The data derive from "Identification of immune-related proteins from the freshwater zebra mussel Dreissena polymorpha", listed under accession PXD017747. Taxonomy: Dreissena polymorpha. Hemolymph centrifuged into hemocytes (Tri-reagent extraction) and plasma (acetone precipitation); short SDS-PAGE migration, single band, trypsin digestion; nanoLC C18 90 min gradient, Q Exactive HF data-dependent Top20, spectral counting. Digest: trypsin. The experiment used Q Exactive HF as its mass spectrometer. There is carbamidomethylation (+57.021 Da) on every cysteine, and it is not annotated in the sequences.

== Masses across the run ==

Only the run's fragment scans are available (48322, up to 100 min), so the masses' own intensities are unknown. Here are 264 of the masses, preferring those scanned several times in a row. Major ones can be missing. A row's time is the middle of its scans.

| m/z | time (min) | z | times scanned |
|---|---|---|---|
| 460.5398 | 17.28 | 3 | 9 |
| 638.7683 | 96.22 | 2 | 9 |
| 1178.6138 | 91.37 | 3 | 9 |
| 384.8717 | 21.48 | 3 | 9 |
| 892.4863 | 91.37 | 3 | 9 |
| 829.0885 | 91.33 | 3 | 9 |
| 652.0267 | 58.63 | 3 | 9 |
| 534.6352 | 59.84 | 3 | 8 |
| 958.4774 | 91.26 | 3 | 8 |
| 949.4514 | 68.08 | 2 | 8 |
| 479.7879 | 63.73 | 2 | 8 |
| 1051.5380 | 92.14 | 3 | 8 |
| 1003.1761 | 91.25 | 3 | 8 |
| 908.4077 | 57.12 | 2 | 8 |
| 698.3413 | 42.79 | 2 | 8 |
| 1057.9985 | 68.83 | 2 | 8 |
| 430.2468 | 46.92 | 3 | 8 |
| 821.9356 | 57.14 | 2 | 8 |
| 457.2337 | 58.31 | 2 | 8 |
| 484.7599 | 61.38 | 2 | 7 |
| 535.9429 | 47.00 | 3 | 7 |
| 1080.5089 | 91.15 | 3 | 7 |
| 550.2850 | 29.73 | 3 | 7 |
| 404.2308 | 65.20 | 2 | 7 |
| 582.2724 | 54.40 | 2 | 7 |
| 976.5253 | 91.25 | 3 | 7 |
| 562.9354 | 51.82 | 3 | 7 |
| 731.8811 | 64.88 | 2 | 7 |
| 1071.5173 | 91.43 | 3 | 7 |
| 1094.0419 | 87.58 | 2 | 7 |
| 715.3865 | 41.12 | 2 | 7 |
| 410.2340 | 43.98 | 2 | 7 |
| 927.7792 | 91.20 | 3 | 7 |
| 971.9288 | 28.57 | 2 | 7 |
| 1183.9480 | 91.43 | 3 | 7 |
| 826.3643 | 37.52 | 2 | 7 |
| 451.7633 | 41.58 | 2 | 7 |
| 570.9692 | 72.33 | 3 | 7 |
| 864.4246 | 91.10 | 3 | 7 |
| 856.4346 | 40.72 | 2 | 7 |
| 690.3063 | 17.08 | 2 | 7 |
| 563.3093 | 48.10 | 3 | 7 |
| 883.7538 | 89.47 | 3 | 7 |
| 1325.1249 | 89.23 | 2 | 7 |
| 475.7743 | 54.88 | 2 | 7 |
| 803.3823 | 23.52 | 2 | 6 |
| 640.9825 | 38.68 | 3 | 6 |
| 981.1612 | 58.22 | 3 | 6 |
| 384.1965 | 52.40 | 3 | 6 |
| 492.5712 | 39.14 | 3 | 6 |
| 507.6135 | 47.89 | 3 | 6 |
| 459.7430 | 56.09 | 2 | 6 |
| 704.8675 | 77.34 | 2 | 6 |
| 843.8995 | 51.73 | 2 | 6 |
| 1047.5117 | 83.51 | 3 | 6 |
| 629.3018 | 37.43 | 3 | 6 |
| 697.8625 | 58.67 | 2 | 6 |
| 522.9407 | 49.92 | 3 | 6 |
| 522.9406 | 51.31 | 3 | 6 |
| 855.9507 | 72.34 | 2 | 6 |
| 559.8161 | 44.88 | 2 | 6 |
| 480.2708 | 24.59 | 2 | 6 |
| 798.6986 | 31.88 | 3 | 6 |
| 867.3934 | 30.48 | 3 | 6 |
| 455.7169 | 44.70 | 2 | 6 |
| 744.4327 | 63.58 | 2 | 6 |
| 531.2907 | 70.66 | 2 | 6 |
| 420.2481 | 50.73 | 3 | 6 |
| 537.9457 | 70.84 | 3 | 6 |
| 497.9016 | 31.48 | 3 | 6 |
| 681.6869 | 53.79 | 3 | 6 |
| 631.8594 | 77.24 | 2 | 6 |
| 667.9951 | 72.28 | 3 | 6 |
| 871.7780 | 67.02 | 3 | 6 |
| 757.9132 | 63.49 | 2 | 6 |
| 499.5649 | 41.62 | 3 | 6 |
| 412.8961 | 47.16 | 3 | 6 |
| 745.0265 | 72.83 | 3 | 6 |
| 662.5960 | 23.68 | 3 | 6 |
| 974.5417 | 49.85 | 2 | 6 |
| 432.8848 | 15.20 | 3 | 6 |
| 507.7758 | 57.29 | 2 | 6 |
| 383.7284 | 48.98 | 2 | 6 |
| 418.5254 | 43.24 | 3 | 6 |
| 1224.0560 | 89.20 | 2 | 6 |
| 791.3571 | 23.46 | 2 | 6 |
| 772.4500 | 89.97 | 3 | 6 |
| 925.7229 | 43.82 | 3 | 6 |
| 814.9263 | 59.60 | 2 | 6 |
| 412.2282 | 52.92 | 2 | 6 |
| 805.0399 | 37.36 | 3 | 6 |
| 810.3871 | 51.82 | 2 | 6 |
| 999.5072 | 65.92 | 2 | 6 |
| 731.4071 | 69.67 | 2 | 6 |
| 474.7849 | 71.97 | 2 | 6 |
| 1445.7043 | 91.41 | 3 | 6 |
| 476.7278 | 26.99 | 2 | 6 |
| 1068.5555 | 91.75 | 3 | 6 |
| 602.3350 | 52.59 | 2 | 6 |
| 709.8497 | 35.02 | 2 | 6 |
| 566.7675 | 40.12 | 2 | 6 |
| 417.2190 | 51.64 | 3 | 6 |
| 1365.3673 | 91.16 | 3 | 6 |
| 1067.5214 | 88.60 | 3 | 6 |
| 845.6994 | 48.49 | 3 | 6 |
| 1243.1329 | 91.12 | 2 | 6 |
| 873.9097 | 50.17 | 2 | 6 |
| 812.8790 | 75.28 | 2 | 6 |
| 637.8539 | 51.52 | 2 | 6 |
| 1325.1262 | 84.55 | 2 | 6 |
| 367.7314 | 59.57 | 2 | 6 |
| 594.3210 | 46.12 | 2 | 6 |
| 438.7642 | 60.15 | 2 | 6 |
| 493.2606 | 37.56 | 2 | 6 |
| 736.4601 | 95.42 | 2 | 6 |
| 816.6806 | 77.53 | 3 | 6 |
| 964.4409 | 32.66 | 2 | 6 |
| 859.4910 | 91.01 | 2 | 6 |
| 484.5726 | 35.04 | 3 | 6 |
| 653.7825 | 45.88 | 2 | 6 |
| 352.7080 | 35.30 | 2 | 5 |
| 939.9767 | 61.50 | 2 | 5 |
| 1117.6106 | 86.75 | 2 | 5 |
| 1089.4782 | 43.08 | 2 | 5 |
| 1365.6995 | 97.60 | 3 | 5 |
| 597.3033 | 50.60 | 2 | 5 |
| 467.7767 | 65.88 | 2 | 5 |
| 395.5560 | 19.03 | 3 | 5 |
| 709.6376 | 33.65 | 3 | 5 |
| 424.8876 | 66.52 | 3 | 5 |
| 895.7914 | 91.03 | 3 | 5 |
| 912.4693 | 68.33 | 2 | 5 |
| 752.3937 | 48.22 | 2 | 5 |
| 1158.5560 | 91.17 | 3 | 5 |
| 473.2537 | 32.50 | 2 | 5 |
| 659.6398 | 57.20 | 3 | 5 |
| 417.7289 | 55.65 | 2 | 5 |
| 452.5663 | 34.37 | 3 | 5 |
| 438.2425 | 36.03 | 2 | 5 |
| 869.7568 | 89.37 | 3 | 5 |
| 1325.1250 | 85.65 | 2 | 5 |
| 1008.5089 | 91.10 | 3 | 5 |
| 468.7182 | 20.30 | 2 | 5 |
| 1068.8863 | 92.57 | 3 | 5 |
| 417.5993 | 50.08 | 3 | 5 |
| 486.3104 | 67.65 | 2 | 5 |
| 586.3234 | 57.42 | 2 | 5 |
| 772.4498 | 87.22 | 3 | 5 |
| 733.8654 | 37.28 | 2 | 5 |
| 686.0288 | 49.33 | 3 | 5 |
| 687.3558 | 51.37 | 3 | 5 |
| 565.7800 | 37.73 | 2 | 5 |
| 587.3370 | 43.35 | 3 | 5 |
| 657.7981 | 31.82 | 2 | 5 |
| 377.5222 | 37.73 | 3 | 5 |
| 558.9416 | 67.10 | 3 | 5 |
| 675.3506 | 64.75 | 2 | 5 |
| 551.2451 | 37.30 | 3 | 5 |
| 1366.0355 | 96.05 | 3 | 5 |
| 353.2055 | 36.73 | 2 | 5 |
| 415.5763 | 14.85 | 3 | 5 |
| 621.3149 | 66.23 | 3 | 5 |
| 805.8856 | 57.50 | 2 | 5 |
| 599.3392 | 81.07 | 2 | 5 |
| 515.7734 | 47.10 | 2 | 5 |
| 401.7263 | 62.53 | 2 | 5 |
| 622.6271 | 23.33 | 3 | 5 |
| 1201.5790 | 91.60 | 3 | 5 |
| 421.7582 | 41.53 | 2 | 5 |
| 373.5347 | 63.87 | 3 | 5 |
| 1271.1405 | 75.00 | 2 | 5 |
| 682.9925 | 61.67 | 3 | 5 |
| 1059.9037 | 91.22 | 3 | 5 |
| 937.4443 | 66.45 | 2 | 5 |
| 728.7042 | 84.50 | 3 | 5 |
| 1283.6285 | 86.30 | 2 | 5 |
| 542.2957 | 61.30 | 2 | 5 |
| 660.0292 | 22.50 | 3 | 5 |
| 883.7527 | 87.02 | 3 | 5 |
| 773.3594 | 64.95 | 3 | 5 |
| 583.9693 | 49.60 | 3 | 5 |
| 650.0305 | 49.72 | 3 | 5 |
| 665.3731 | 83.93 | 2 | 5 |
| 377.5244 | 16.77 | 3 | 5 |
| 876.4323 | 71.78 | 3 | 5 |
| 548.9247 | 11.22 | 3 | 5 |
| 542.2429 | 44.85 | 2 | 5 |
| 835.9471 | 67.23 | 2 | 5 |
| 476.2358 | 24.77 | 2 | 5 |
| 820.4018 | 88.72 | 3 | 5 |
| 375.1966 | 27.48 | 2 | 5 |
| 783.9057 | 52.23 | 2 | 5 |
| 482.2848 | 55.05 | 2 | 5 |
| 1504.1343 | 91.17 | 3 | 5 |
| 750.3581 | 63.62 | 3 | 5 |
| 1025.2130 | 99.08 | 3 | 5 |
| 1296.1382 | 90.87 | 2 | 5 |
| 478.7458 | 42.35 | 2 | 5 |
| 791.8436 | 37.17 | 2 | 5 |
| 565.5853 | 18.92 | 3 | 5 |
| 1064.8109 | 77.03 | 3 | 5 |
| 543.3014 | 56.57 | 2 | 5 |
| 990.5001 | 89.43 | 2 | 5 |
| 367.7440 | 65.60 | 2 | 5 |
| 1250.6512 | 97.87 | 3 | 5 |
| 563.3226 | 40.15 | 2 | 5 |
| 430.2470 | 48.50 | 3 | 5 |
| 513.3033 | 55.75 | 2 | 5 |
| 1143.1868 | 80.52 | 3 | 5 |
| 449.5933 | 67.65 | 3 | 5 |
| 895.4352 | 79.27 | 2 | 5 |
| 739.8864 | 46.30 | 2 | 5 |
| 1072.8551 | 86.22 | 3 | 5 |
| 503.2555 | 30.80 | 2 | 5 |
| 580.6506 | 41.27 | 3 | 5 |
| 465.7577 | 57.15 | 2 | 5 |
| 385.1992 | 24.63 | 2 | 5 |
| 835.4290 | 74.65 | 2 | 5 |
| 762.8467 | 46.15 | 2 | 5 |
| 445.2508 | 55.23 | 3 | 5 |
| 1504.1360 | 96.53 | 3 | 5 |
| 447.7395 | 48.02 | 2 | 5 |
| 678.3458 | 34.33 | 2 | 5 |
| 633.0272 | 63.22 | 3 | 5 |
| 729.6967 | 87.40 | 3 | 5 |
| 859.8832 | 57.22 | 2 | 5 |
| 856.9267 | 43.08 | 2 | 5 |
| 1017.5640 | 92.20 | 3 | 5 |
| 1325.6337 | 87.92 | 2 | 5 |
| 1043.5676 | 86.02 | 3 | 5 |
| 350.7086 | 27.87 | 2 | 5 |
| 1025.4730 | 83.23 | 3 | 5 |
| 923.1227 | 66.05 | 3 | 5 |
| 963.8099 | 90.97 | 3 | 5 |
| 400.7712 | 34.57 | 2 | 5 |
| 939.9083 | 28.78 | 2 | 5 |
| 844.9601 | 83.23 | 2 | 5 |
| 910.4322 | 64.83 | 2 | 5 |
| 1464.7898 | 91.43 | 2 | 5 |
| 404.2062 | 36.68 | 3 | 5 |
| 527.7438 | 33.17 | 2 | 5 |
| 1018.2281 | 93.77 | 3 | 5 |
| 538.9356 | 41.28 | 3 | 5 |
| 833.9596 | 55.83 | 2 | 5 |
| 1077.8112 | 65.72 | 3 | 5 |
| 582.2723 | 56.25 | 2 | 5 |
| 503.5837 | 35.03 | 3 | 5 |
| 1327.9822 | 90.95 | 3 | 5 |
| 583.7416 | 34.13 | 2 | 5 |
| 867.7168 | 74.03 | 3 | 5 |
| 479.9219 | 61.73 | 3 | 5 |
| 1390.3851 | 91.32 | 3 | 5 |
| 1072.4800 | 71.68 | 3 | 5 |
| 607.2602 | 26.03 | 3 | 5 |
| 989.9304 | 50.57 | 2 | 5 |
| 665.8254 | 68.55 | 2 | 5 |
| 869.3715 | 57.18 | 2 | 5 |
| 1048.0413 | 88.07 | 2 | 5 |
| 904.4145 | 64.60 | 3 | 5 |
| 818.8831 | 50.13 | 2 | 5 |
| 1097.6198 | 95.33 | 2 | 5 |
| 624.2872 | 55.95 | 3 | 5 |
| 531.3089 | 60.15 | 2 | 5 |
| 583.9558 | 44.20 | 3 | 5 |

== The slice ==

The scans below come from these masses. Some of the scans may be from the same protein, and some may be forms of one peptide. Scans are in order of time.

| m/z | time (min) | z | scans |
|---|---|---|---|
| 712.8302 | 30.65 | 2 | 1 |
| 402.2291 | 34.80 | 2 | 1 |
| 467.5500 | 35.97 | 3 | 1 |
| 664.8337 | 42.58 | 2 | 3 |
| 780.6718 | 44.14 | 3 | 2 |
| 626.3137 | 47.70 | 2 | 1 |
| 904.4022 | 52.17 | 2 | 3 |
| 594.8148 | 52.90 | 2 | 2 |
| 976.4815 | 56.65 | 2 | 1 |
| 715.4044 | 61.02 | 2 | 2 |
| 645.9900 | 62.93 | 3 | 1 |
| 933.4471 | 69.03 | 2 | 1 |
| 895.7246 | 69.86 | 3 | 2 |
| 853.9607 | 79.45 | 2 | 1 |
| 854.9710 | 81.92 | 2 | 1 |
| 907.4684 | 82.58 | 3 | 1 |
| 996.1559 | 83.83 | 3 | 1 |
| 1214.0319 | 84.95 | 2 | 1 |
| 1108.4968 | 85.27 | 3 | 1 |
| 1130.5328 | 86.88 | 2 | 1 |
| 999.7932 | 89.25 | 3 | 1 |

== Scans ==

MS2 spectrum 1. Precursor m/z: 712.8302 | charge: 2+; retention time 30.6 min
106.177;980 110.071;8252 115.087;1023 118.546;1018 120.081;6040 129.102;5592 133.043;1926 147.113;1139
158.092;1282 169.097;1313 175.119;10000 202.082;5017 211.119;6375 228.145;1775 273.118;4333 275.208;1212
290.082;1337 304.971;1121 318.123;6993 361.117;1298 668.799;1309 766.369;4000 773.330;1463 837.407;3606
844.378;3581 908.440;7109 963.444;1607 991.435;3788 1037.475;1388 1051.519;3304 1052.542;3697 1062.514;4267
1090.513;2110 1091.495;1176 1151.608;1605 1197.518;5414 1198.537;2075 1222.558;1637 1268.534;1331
Annotation:
  175.119 y1
  908.440 y8
  318.123 y2-NH3
  211.119 b2-NH3
  120.081 Imm-F
  1197.518 y10
  1062.514 a10
  766.369 y6
  991.435 b9
  837.407 y7
  844.378 b8
  1090.513 b10
  133.043 Imm-C(cam)
  228.145 b2
  963.444 a9
  773.330 b7
  1037.475 y9
  290.082 CE internal
  668.799 y11-NH3(2+)
  361.117 CEA internal
  158.092 y1-NH3
Candidates:
  ARCEAANAFVCR (0.99)

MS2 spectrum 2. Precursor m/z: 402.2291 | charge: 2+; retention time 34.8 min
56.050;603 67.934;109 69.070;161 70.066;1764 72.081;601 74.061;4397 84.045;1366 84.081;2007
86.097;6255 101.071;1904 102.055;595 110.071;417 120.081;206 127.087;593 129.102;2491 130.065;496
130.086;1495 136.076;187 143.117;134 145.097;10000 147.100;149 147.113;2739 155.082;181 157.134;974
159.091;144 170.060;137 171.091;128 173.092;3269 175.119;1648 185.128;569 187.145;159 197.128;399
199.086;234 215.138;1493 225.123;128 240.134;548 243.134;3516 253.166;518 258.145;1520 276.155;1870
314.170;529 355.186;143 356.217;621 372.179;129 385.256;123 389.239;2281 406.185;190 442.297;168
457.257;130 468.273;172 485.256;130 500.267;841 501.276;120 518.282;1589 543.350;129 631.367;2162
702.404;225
Annotation:
  145.097 a2
  86.097 Imm-L/I
  74.061 a1
  243.134 LE internal
  173.092 b2
  147.113 y1
  129.102 y1-H2O
  389.239 y3
  631.367 y5
  84.081 Imm-K-NH3
  276.155 y2
  518.282 y4
  258.145 y2-H2O
  130.086 y1-NH3
  215.138 LE-CO internal
  84.045 Imm-E-H2O
  157.134 AL-CO internal
  500.267 y4-H2O
  356.217 LEL internal
  102.055 Imm-E
  185.128 AL internal
  314.170 ALE internal
  702.404 y6
  155.082 b2-H2O
  372.179 ELE internal
  225.123 LE-H2O internal
Candidates:
  TALELEK (0.98)

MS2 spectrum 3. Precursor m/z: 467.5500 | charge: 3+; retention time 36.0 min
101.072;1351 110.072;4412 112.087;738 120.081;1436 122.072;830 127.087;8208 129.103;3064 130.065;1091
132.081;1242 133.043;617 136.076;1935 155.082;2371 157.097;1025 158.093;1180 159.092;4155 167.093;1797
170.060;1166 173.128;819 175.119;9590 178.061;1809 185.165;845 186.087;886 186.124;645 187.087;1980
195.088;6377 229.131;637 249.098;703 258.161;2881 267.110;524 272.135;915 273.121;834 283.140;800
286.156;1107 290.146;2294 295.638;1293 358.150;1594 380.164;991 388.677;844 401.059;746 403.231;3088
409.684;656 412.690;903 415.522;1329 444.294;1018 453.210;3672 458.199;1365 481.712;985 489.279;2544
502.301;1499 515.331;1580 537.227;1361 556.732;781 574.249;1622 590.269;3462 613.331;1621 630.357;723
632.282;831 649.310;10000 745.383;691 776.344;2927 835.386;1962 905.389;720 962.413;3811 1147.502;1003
Annotation:
  175.119 y1
  127.087 GP-CO internal
  110.072 Imm-H
  159.092 Imm-W
  962.413 y7
  453.210 y3
  590.269 y4
  129.103 a2
  776.344 y5
  155.082 GP internal
  290.146 y2
  136.076 Imm-Y
  574.249 y9(2+)
  537.227 y8-NH3(2+)
  101.072 Imm-Q
  415.522 y10(3+)
  295.638 y4(2+)
  158.093 y1-NH3
  157.097 b2
  1147.502 y9
  380.164 y5-NH3(2+)
  481.712 y7(2+)
  272.135 y2-H2O
  186.087 GQ internal
  388.677 y5(2+)
  273.121 y2-NH3
  283.140 PGQ internal
  112.087 Imm-R-NH3
  905.389 y6
Candidates:
  VGPGQGEWHYDR (0.99)

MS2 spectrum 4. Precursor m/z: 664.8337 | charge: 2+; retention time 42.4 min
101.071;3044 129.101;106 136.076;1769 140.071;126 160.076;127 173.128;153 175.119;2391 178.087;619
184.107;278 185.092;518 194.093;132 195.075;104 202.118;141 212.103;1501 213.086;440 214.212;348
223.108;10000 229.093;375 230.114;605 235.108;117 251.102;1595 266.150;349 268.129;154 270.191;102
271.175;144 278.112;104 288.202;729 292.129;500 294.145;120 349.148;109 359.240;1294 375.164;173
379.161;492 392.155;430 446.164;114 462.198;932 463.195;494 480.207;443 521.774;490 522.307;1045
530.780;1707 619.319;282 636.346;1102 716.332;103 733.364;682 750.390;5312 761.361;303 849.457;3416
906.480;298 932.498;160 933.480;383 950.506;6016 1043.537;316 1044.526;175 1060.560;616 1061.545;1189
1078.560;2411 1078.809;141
Annotation:
  223.108 a2
  950.506 y8
  750.390 y6
  849.457 y7
  101.071 Imm-Q
  1078.560 y9
  175.119 y1
  136.076 Imm-Y
  530.780 y9-H2O(2+)
  251.102 b2
  212.103 QT-H2O internal
  359.240 y3
  1061.545 y9-NH3
  636.346 y5
  522.307 y4
  462.198 b4-H2O
  288.202 y2
  733.364 y6-NH3
  1060.560 y9-H2O
  230.114 QT internal
  292.129 YQ internal
  463.195 NNYA internal
  379.161 b3
  480.207 b4
  392.155 NNY internal
  933.480 y8-NH3
  229.093 NN internal
  619.319 y5-NH3
  932.498 y8-H2O
  271.175 y2-NH3
  202.118 QT-CO internal
  235.108 YA internal
  349.148 NYA internal
  278.112 NY internal
  270.191 y2-H2O
Candidates:
  SYQTVNNYAIR (0.99)

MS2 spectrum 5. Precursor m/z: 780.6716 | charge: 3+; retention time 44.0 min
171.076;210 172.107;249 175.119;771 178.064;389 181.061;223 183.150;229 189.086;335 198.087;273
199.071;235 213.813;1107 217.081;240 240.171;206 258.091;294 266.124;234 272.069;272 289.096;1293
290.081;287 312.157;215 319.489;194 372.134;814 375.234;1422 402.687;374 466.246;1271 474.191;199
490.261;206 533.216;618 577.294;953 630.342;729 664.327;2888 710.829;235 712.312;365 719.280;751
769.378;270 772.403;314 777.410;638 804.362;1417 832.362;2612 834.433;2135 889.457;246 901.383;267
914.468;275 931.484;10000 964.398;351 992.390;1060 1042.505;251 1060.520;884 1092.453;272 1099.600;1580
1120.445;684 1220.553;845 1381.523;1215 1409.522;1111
Annotation:
  931.484 y9
  664.327 y6
  832.362 b7
  834.433 y8
  375.234 y3
  804.362 a7
  289.096 CQ internal
  466.246 y9(2+)
  1381.523 a11
  1409.522 b11
  992.390 b8
  577.294 y5
  1060.520 y10
  1220.553 y11
  175.119 y1
  719.280 b6
  1120.445 b9
  777.410 y7
  533.216 b4
  964.398 a8
  189.086 a2
  290.081 EC internal
  914.468 y9-NH3
  272.069 EC-H2O internal
  1092.453 a9
  1042.505 y10-H2O
  217.081 b2
  199.071 b2-H2O
  490.261 y4
Candidates:
  SECREGICQCEPGLSSDSLR (0.99)

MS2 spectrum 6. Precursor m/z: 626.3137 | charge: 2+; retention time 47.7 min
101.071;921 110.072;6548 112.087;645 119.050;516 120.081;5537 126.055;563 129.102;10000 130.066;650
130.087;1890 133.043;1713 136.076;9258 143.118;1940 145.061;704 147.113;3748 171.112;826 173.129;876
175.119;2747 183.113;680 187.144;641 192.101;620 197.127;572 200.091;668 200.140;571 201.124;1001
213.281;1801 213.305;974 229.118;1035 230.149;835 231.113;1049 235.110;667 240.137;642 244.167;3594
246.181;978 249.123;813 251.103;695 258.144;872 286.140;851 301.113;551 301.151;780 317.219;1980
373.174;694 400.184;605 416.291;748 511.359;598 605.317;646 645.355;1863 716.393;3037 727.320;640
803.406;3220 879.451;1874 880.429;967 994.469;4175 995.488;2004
Annotation:
  129.102 y1-H2O
  136.076 Imm-Y
  994.469 y9
  147.113 y1
  716.393 y7
  317.219 y3
  130.087 y1-NH3
  879.451 y8
  645.355 y6
  246.181 y2
  258.144 b3
  286.140 GID internal
  230.149 a3
  416.291 y4
  145.061 b2
  373.174 b4
  240.137 b3-H2O
  400.184 ANDV internal
  301.113 AND internal
Candidates:
  SGIDYANDVAVK (0.99)

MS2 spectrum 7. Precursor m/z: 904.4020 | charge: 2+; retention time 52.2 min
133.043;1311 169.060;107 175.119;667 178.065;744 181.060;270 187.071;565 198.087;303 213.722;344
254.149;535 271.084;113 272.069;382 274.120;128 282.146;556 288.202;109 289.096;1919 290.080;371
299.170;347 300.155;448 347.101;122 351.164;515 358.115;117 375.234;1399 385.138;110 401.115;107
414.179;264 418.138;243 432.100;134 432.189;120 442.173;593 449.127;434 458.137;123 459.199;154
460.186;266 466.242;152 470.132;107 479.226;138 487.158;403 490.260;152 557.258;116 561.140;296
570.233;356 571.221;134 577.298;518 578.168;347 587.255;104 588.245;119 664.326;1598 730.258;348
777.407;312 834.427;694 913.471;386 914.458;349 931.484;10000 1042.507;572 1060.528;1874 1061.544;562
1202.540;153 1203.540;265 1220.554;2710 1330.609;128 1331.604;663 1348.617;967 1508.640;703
Compared with scan 5, this peptide measures about 532.20 Da lighter. The peaks in common include that scan's y5, y6, y7, y8, y9, y9(2+), y10 and y11. Moved by the same mass: that scan's b6 to 187.071 (b2 here), b7 to 300.155 (b3 here), b8 to 460.186 (b4 here), b9 to 588.245 (b5 here).
Annotation:
  931.484 y9
  1220.554 y11
  289.096 CQ internal
  1060.528 y10
  664.326 y6
  375.234 y3
  133.043 Imm-C(cam)
  1348.617 y12
  1508.640 y13
  834.427 y8
  175.119 y1
  1331.604 y12-NH3
  442.173 b4-H2O
  1042.507 y10-H2O
  187.071 b2
  282.146 b3-H2O
  577.298 y5
  300.155 b3
  449.127 CQC internal
  913.471 y9-H2O
  272.069 CE-H2O internal
  290.080 CE internal
  570.233 b5-H2O
  914.458 y9-NH3
  730.258 b6-H2O
  578.168 CQCE internal
  777.407 y7
  460.186 b4
  1203.540 y11-NH3
  418.138 QCE internal
  459.199 GICQ internal
  1202.540 y11-H2O
  466.242 y9(2+)
  490.260 y4
  571.221 b5-NH3
  274.120 IC internal
  1330.609 y12-H2O
  432.189 a4
  588.245 b5
  557.258 PGLSSD internal
  288.202 y2
  169.060 b2-H2O
Candidates:
  EGICQCEPGLSSDSLR (0.99)

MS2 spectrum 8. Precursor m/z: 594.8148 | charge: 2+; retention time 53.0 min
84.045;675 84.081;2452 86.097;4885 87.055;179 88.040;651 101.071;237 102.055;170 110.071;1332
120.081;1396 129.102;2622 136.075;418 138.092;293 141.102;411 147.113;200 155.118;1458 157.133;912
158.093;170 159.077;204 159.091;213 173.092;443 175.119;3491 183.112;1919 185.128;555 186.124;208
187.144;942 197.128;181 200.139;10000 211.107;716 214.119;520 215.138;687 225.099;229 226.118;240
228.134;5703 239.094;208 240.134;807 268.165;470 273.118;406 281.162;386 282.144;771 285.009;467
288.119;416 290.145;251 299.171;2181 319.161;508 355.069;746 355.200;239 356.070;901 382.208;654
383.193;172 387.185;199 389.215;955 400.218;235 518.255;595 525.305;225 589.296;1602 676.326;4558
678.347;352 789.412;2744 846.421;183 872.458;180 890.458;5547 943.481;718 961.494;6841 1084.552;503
Annotation:
  200.139 a2
  961.494 y9
  228.134 b2
  890.458 y8
  86.097 Imm-L/I
  676.326 y6
  175.119 y1
  789.412 y7
  299.171 b3
  589.296 y5
  389.215 y3
  187.144 TL-CO internal
  157.133 LA-CO internal
  282.144 b3-NH3
  943.481 y9-H2O
  211.107 b2-NH3
  215.138 TL internal
  84.045 Imm-E-H2O
  382.208 b4-H2O
  88.040 Imm-D
  518.255 y4
  185.128 LA internal
  173.092 AT internal
  288.119 SAE internal
  273.118 y2-NH3
  281.162 b3-H2O
  290.145 y2
  400.218 b4
  159.077 SA internal
  387.185 SAEV internal
  197.128 TL-H2O internal
  87.055 a1
  383.193 b4-NH3
  102.055 Imm-E
  158.093 y1-NH3
Candidates:
  NLATLSAEVDR (0.99)

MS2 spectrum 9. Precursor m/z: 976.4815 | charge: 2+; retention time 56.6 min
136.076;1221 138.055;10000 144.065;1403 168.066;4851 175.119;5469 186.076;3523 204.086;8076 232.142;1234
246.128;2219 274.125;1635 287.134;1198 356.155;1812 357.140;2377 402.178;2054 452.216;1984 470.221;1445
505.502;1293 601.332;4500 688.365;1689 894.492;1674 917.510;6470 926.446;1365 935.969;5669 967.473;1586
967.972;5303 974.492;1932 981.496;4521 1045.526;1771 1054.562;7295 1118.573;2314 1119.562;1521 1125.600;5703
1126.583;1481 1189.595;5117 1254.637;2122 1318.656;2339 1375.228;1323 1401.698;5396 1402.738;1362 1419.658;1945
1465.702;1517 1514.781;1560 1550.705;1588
Annotation:
  1054.562 y10-CH4SO
  917.510 y9-CH4SO
  1125.600 y11-CH4SO
  175.119 y1
  967.972 parent-NH3(2+)
  1189.595 y11
  981.496 y9
  357.140 b4-NH3
  1318.656 y12
  1118.573 y10
  1254.637 y12-CH4SO
  356.155 b4-H2O
  967.473 parent-H2O(2+)
  1465.702 y13
  470.221 b5-NH3
  232.142 y2
  287.134 b3
Candidates:
  QSASLFEAHSSTLTM[+15.9949]IGR (0.90)

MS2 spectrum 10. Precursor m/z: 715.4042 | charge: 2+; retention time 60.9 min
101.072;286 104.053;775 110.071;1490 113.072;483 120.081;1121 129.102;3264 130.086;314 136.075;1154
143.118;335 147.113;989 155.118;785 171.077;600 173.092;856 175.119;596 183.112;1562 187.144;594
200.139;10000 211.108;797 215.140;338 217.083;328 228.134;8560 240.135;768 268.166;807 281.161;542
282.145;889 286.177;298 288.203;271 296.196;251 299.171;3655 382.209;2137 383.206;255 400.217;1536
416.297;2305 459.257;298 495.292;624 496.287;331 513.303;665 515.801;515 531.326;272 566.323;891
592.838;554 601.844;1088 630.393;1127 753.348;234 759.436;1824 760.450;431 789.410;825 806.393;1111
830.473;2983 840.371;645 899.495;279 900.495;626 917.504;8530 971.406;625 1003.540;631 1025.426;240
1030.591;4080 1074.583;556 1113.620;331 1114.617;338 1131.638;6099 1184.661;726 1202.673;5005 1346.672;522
Relative to scan 8, this peptide measures about 241.18 Da heavier. Recurring here: scan 8's b2, b3 and b4. Shifted by that mass: that scan's y1 to 416.297 (y3 here), y2 to 531.326 (y4 here), y3 to 630.393 (y5 here), y4 to 759.436 (y6 here), y5 to 830.473 (y7 here).
Annotation:
  200.139 a2
  228.134 b2
  917.504 y8
  1131.638 y10
  1202.673 y11
  1030.591 y9
  299.171 b3
  129.102 y1-H2O
  830.473 y7
  416.297 y3
  382.209 b4-H2O
  759.436 y6
  400.217 b4
  630.393 y5
  601.844 y11(2+)
  147.113 y1
  566.323 y10(2+)
  282.145 b3-NH3
  173.092 AT internal
  268.166 LAT-H2O internal
  211.108 b2-NH3
  1184.661 y11-H2O
  513.303 b5
  495.292 b5-H2O
  187.144 TL-CO internal
  592.838 y11-H2O(2+)
  281.161 b3-H2O
  515.801 y9(2+)
  215.140 TL internal
  1114.617 y10-NH3
  1113.620 y10-H2O
  130.086 y1-NH3
  286.177 LAT internal
  459.257 y8(2+)
  531.326 y4
Candidates:
  NLATLSAEVDRLK (0.99)

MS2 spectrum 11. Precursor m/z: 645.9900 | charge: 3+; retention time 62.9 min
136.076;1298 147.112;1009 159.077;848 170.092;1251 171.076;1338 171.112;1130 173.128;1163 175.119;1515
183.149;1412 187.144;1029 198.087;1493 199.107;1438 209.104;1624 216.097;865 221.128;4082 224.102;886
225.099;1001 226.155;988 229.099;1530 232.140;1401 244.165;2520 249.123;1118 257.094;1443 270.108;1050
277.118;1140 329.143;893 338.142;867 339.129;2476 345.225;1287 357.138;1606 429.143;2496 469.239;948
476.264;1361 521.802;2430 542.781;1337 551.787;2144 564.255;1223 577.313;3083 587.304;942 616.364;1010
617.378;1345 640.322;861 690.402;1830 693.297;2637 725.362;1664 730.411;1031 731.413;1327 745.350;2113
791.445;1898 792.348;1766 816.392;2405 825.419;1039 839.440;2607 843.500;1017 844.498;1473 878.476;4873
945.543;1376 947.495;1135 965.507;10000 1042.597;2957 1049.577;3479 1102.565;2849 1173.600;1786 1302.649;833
Compared with scan 9, the neutral mass is about 16.00 Da lighter. The peaks in common include scan 9's y1 and y2. Shifted by that mass: scan 9's y9 to 965.507, y10 to 1102.565, y11 to 1173.600, y12 to 1302.649.
Annotation:
  965.507 y9
  878.476 y8
  577.313 y5
  1102.565 y10
  816.392 b8-H2O
  551.787 y10(2+)
  745.350 b7-H2O
  791.445 y7
  690.402 y6
  1173.600 y11
  725.362 y13(2+)
  209.104 AH internal
  357.138 b4-NH3
  175.119 y1
  198.087 b2-H2O
  232.140 y2
  476.264 y4
  542.781 y10-H2O(2+)
  345.225 y3
  564.255 b11-H2O(2+)
  277.118 FE internal
  947.495 y9-H2O
  171.112 IG internal
  249.123 FE-CO internal
  270.108 b3-NH3
  825.419 y15(2+)
  225.099 HS internal
  469.239 b5-H2O
  587.304 y11(2+)
  216.097 b2
  640.322 parent-NH3(3+)
  159.077 SA internal
  1302.649 y12
Candidates:
  QSASLFEAHSSTLTMIGR (0.99)

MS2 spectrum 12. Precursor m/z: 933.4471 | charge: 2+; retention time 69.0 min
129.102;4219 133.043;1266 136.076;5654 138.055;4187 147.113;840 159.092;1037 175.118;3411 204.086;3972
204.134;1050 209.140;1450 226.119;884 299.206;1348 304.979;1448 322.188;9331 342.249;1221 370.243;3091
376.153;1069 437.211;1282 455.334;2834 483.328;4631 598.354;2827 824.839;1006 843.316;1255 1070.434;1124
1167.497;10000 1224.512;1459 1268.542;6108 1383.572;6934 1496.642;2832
Annotation:
  1167.497 y9
  322.188 y2
  1383.572 y11
  1268.542 y10
  483.328 b5
  175.118 y1
  370.243 b4
  455.334 a5
  1496.642 y12
  598.354 b6
  299.206 b3
  437.211 y3
  133.043 Imm-C(cam)
  843.316 y6
  342.249 a4
  1070.434 y8
Candidates:
  KGLAIDTPNLMCDDFR (0.99)

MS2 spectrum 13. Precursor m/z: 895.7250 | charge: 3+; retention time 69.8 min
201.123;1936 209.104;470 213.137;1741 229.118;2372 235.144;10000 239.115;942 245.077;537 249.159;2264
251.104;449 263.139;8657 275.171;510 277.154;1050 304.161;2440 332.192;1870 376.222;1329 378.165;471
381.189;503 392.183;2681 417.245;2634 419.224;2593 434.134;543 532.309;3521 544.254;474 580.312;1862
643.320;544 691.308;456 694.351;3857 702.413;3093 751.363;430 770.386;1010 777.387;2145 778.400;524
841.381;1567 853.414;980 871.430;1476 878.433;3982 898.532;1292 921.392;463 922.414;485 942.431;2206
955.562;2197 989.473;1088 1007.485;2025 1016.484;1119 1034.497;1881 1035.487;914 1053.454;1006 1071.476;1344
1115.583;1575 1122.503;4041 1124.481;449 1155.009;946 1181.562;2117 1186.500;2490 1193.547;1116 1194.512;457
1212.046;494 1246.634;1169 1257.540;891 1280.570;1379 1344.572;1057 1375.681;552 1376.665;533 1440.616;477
Annotation:
  1122.503 y9-CH4SO
  878.433 y7-CH4SO
  694.351 y5
  392.183 b3
  417.245 y3
  1186.500 y9
  304.161 y2
  229.118 b2
  942.431 y7
  777.387 y6-CH4SO
  1181.562 b10
  201.123 a2
  1034.497 b9
  580.312 y4
  841.381 y6
  871.430 b8
  1280.570 y11-CH4SO
  1071.476 y8
  1016.484 b9-H2O
  1193.547 y10-CH4SO
  1344.572 y11
  770.386 b7
  1053.454 y8-H2O
  853.414 b8-H2O
  1257.540 y10
  434.134 CSAD internal
  381.189 AAHT internal
  378.165 DYV internal
Candidates:
  IDYVAAHTYFCSADETM[+15.9949]NYLER (0.99)

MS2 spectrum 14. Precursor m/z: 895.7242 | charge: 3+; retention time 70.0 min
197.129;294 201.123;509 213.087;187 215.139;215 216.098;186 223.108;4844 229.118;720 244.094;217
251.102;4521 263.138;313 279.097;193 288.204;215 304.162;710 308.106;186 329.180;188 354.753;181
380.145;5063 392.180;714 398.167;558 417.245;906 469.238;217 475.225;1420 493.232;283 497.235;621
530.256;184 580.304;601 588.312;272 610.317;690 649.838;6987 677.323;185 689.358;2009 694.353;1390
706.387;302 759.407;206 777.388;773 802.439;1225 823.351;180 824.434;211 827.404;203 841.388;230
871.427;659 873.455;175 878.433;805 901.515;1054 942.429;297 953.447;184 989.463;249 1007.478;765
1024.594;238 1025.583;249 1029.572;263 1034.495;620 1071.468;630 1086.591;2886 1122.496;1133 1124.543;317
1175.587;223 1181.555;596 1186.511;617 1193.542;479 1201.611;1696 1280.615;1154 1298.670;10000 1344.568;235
Same precursor as scan 13 and at about the same time. Shared peaks include scan 13's y3, y4, y5, y6, y7, y8, y9 and y11.
Annotation:
  694.353 y5
  1122.496 y9-CH4SO
  417.245 y3
  878.433 y7-CH4SO
  777.388 y6-CH4SO
  1007.478 y8-CH4SO
  229.118 b2
  392.180 b3
  304.162 y2
  871.427 b8
  1071.468 y8
  1034.495 b9
  1186.511 y9
  580.304 y4
  1181.555 b10
  201.123 a2
  1193.542 y10-CH4SO
  942.429 y7
  1344.568 y11
  841.388 y6
  677.323 y5-NH3
Candidates:
  IDYVAAHTYFCSADETM[+15.9949]NYLER (0.90)

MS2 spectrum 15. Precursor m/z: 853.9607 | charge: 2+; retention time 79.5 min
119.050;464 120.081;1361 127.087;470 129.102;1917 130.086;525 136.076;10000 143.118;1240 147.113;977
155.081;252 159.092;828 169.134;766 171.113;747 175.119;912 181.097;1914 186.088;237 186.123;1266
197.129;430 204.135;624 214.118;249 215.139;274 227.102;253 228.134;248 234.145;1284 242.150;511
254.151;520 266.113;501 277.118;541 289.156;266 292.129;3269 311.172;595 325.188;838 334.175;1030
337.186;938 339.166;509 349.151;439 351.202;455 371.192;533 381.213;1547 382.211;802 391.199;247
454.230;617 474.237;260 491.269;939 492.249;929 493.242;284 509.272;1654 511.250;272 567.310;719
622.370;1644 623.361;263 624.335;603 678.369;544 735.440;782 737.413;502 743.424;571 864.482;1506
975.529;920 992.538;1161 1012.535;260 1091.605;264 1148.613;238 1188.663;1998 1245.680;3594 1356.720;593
Annotation:
  136.076 Imm-Y
  1245.680 y11
  292.129 YQ internal
  1188.663 y10
  129.102 y1-H2O
  509.272 y4
  381.213 y3
  864.482 y7
  120.081 Imm-F
  234.145 y2
  143.118 a2
  992.538 y8
  334.175 b3
  147.113 y1
  492.249 y4-NH3
  325.188 PVQ internal
  382.211 QGPV internal
  735.440 y6
  169.134 PV-CO internal
  171.113 b2
  567.310 PVQEI internal
  454.230 PVQE internal
  1356.720 y12-NH3
  678.369 y12-H2O(2+)
  371.192 QEI internal
  130.086 y1-NH3
  254.151 GPV internal
  242.150 IQ internal
  127.087 GP-CO internal
  349.151 YQG internal
  197.129 PV internal
  1091.605 y9
  155.081 GP internal
  228.134 VQ internal
  186.088 QG internal
Candidates:
  GLYQGPVQEIIQFSK (0.99)

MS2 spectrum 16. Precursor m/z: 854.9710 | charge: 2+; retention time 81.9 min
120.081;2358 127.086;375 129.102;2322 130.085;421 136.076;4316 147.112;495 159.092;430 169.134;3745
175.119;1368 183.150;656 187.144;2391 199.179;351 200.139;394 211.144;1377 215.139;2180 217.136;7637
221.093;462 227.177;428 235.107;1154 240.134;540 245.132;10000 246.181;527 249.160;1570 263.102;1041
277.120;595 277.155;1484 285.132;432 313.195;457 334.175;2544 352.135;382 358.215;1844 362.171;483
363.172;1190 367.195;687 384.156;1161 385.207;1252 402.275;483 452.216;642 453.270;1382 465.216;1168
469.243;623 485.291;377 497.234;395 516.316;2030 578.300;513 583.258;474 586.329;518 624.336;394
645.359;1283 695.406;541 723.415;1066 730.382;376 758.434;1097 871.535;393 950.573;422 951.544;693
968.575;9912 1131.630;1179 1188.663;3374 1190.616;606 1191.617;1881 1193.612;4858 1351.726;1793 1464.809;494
Annotation:
  245.132 b2
  968.575 y9
  217.136 a2
  1193.612 b10
  136.076 Imm-Y
  1188.663 y11
  334.175 LYG internal
  129.102 y1-H2O
  516.316 y5
  358.215 b3
  1351.726 y12
  249.160 LY-CO internal
  277.155 LY internal
  453.270 PLLE internal
  211.144 PL internal
  645.359 y6
  1131.630 y10
  465.216 MLYG internal
  384.156 YGY internal
  758.434 y7
  951.544 y9-NH3
  183.150 PL-CO internal
  246.181 y2
  586.329 y11-NH3(2+)
  578.300 b5
  147.112 y1
  1464.809 y13
  402.275 y4
  221.093 YG internal
  227.177 LL internal
  950.573 y9-H2O
  130.085 y1-NH3
  624.336 PLLENG internal
  871.535 y8
  199.179 LL-CO internal
Candidates:
  IMLYGYPLLENGVVK (0.99)

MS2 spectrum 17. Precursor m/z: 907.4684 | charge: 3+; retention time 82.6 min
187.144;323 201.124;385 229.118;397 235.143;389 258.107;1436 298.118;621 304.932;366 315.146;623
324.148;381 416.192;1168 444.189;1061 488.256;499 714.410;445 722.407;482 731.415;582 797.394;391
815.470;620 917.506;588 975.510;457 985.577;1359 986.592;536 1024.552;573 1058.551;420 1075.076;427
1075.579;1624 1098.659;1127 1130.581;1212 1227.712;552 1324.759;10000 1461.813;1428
Annotation:
  1324.759 y12
  258.107 b3
  1461.813 y13
  985.577 y9
  1130.581 y20-NH3(2+)
  416.192 a4
  1098.659 y10
  444.189 b4
  315.146 WQ internal
  815.470 y7
  917.506 y16(2+)
  731.415 y13(2+)
  1024.552 y18(2+)
  1227.712 y11
  488.256 y4
  722.407 y13-H2O(2+)
  1075.076 y19(2+)
  201.124 TV internal
  324.148 WH internal
Candidates:
  AGEWQTVDVSWHPEIGLTLLANQR (0.99)

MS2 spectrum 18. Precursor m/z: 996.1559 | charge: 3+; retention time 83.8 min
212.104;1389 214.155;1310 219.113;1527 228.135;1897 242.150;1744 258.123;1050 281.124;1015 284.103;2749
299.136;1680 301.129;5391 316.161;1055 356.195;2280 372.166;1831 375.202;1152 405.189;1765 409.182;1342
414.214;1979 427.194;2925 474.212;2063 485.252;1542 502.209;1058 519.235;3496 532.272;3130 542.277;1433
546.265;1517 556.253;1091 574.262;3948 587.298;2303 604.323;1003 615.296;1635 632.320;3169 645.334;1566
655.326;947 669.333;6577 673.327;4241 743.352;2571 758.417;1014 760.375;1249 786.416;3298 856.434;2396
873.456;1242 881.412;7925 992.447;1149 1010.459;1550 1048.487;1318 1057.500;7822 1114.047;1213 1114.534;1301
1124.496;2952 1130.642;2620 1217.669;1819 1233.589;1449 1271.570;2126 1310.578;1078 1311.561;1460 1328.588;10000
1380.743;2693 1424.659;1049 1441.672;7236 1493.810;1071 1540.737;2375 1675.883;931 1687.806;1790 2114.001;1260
Annotation:
  1328.588 y12
  881.412 y8
  1057.500 y20(2+)
  1441.672 y13
  669.333 y6
  301.129 WN internal
  574.262 PGGSQF internal
  519.235 b4
  632.320 b5
  532.272 y5
  1124.496 y10
  427.194 PGGSQ internal
  743.352 b6-NH3
  856.434 b7-NH3
  1540.737 y14
  356.195 NIQ internal
  1271.570 y11
  414.214 WNI internal
  228.135 NI internal
  372.166 AWN internal
  1687.806 y15
  405.189 b3
  242.150 IQ internal
  299.136 PGGS internal
  615.296 b5-NH3
  1010.459 y9
  485.252 AWNI internal
  219.113 b2
  1311.561 y12-NH3
  212.104 PGG internal
  1048.487 y20-H2O(2+)
  214.155 IQ-CO internal
  2114.001 y20
  760.375 b6
  873.456 b7
  1114.047 y21(2+)
  375.202 QFV internal
  992.447 y9-H2O
  1310.578 y12-H2O
  502.209 b4-NH3
  258.123 AW internal
  1424.659 y13-NH3
  604.323 a5
Candidates:
  FAWNIQIPGGSQFVLGFNEPDHGEQAK (0.99)

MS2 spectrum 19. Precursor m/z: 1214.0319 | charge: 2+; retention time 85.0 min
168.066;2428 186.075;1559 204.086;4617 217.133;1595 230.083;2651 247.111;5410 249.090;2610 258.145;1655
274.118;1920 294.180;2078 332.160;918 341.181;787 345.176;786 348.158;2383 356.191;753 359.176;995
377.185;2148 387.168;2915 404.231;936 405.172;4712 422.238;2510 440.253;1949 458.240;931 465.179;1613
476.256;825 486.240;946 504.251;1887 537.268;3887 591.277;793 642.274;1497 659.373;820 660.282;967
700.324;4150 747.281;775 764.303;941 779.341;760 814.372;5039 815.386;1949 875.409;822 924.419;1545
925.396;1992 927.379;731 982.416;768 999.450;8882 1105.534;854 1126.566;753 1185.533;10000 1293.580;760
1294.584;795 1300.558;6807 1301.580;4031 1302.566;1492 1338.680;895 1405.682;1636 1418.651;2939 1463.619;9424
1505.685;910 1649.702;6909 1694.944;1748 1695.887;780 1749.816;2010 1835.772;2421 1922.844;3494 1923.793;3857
Annotation:
  1185.533 y9
  1463.619 y11
  999.450 y8
  1649.702 y12
  1300.558 y10
  247.111 b2
  814.372 y6
  405.172 b4
  700.324 y5
  537.268 y4
  387.168 b4-H2O
  249.090 M[+15.9949]T internal
  422.238 y3
  1835.772 y13
  348.158 b3
  377.185 a4
  294.180 y2
  925.396 y7-NH3
  274.118 SW internal
  504.251 b5
  258.145 TGV internal
  465.179 WYD internal
  924.419 y7-H2O
  642.274 y10-NH3(2+)
  486.240 b5-H2O
  404.231 y3-H2O
  476.256 a5
  591.277 b6
  341.181 b4-CH4SO
  345.176 TGVS internal
  982.416 y8-NH3
Candidates:
  VM[+15.9949]TGVSWWYDWGQNYDQFK as its M+1 isotope (0.99)

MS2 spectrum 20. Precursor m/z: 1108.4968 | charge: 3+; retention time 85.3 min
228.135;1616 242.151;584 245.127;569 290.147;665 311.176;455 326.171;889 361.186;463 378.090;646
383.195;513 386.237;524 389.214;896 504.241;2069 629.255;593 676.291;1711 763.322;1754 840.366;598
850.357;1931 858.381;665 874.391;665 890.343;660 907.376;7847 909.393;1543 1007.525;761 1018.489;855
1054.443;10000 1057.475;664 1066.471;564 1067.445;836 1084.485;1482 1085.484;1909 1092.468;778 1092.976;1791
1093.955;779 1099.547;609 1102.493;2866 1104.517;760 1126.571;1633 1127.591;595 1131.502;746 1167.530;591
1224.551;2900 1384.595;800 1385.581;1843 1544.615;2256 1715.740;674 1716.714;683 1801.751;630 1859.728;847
Annotation: no assignments
Candidates: none found

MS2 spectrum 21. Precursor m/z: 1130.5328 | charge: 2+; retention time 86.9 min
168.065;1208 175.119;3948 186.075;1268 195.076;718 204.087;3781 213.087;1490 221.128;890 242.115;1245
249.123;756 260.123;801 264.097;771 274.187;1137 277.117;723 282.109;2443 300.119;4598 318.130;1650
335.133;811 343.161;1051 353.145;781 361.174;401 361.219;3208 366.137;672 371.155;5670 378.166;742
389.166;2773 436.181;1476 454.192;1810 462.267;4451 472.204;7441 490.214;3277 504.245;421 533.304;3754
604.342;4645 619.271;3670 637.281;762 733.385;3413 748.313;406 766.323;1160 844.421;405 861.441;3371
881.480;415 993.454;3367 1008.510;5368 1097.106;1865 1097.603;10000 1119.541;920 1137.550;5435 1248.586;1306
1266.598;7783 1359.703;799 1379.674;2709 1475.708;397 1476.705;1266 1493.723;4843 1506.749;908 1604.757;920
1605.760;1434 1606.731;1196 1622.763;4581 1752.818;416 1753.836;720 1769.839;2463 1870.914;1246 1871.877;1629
Annotation:
  175.119 y1
  1506.749 y12
  1359.703 y11
  881.480 y7
Candidates:
  LTNN[+0.9840]M[+15.9949]YFLDSYPLSVFYR (0.20)
  LTN[+0.9840]NM[+15.9949]YFLDSYPLSVFYR (0.15)
  HSPRPSSFNAMGSQASLDVDR as its M+1 isotope (0.05)

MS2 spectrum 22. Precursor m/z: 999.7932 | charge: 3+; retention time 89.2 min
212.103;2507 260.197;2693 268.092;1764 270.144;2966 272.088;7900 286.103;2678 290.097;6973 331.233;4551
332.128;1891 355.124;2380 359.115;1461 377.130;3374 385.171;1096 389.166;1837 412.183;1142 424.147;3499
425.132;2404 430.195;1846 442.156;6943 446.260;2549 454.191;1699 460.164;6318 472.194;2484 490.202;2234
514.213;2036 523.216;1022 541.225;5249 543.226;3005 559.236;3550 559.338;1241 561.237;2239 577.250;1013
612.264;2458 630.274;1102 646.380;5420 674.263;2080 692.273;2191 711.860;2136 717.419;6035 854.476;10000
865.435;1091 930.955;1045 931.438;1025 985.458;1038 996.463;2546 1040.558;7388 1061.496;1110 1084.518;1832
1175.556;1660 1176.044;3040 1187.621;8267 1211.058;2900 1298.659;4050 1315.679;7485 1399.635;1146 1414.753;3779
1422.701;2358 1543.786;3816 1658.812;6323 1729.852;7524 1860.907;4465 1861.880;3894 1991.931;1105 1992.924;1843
Annotation:
  854.476 y8
  1187.621 y10
  272.088 b3-H2O
  1729.852 y15
  1315.679 y11
  1040.558 y9
  290.097 b3
  1658.812 y14
  460.164 b5-H2O
  717.419 y7
  646.380 y6
  331.233 y3
  1860.907 y16
  1298.659 y11-NH3
  1543.786 y13
  1414.753 y12
  559.236 b6-H2O
  377.130 b4
  1211.058 y22(2+)
  260.197 y2
  446.260 y4
  996.463 y17(2+)
  332.128 AEM internal
  1992.924 y17 13C
  1175.556 y21(2+)
  359.115 b4-H2O
  559.338 y5
  1991.931 y17
  630.274 b7-H2O
  865.435 y15(2+)
  930.955 y16(2+)
  577.250 b6
Candidates:
  SSDSTVAGTAEMMADEVQFWHASLDALK (0.99)

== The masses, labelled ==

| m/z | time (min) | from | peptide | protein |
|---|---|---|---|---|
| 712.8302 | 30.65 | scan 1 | ARCEAANAFVCR | Apple domain-containing protein (A0A9D4C9F4) |
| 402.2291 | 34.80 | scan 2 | TALELEK | Ferritin (A0A9D4KAD2) |
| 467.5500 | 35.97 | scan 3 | VGPGQGEWHYDR | Ferritin (A0A9D4KAD2) |
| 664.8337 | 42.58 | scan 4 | SYQTVNNYAIR | Apple domain-containing protein (A0A9D4C9F4) |
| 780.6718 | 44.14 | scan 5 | SECREGICQCEPGLSSDSLR | Apple domain-containing protein (A0A9D4C9F4) |
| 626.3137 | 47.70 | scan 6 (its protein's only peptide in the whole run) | SGIDYANDVAVK | Bactericidal permeability-increasing protein (A0A9D4DYI6) (rests on one peptide) |
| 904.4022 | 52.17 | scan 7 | EGICQCEPGLSSDSLR | Apple domain-containing protein (A0A9D4C9F4) |
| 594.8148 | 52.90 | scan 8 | NLATLSAEVDR | Apple domain-containing protein (A0A9D4C9F4) |
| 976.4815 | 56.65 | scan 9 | QSASLFEAHSSTLTM[+15.9949]IGR | Asl1-like glycosyl hydrolase catalytic domain-containing protein (A0A9D4DA12) |
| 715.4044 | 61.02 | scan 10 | NLATLSAEVDRLK | Apple domain-containing protein (A0A9D4C9F4) |
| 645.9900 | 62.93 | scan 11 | QSASLFEAHSSTLTMIGR | Asl1-like glycosyl hydrolase catalytic domain-containing protein (A0A9D4DA12) |
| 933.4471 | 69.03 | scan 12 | KGLAIDTPNLMCDDFR | Asl1-like glycosyl hydrolase catalytic domain-containing protein (A0A9D4DA12) |
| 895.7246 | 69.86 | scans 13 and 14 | IDYVAAHTYFCSADETM[+15.9949]NYLER | Asl1-like glycosyl hydrolase catalytic domain-containing protein (A0A9D4DA12) |
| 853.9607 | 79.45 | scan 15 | GLYQGPVQEIIQFSK | Uncharacterized protein (A0A9D4DQ24) |
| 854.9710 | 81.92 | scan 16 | IMLYGYPLLENGVVK | Uncharacterized protein (A0A9D4DQ24) |
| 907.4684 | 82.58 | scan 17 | AGEWQTVDVSWHPEIGLTLLANQR | Uncharacterized protein (A0A9D4DQ24) |
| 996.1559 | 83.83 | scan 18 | FAWNIQIPGGSQFVLGFNEPDHGEQAK | Asl1-like glycosyl hydrolase catalytic domain-containing protein (A0A9D4DA12) |
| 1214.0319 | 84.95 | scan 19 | VM[+15.9949]TGVSWWYDWGQNYDQFK as its M+1 isotope | Asl1-like glycosyl hydrolase catalytic domain-containing protein (A0A9D4DA12) |
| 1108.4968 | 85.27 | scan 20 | not assigned | - |
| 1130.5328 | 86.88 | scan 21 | LTNN[+0.9840]M[+15.9949]YFLDSYPLSVFYR (only a guess) | Uncharacterized protein (A0A9D4DQ24), if the peptide is right |
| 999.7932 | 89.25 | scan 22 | SSDSTVAGTAEMMADEVQFWHASLDALK | Uncharacterized protein (A0A9D4DQ24) |

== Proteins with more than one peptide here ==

- Scans 1, 4, 5, 7, 8 and 10: 6 peptides of Apple domain-containing protein (DPMN_062230, A0A9D4C9F4). These scans cover residues 51-63, 196-215, 229-239 and 256-267 of its 329 residues.
- Scans 2 and 3: 2 peptides of Ferritin (DPMN_109292, A0A9D4KAD2). These scans cover residues 100-106 and 156-167 of its 171 residues.
- Scans 9, 11, 12, 13, 14, 18 and 19: 5 peptides of Asl1-like glycosyl hydrolase catalytic domain-containing protein (DPMN_048443, A0A9D4DA12). These scans cover residues 22-56, 78-104, 151-172 and 235-252 of its 257 residues.
- Scans 15, 16, 17 and 22: 4 peptides of Uncharacterized protein (DPMN_186670, A0A9D4DQ24). These scans cover residues 692-706, 1052-1079, 1082-1096 and 1207-1230 of its 1428 residues. Scan 21 may belong here too.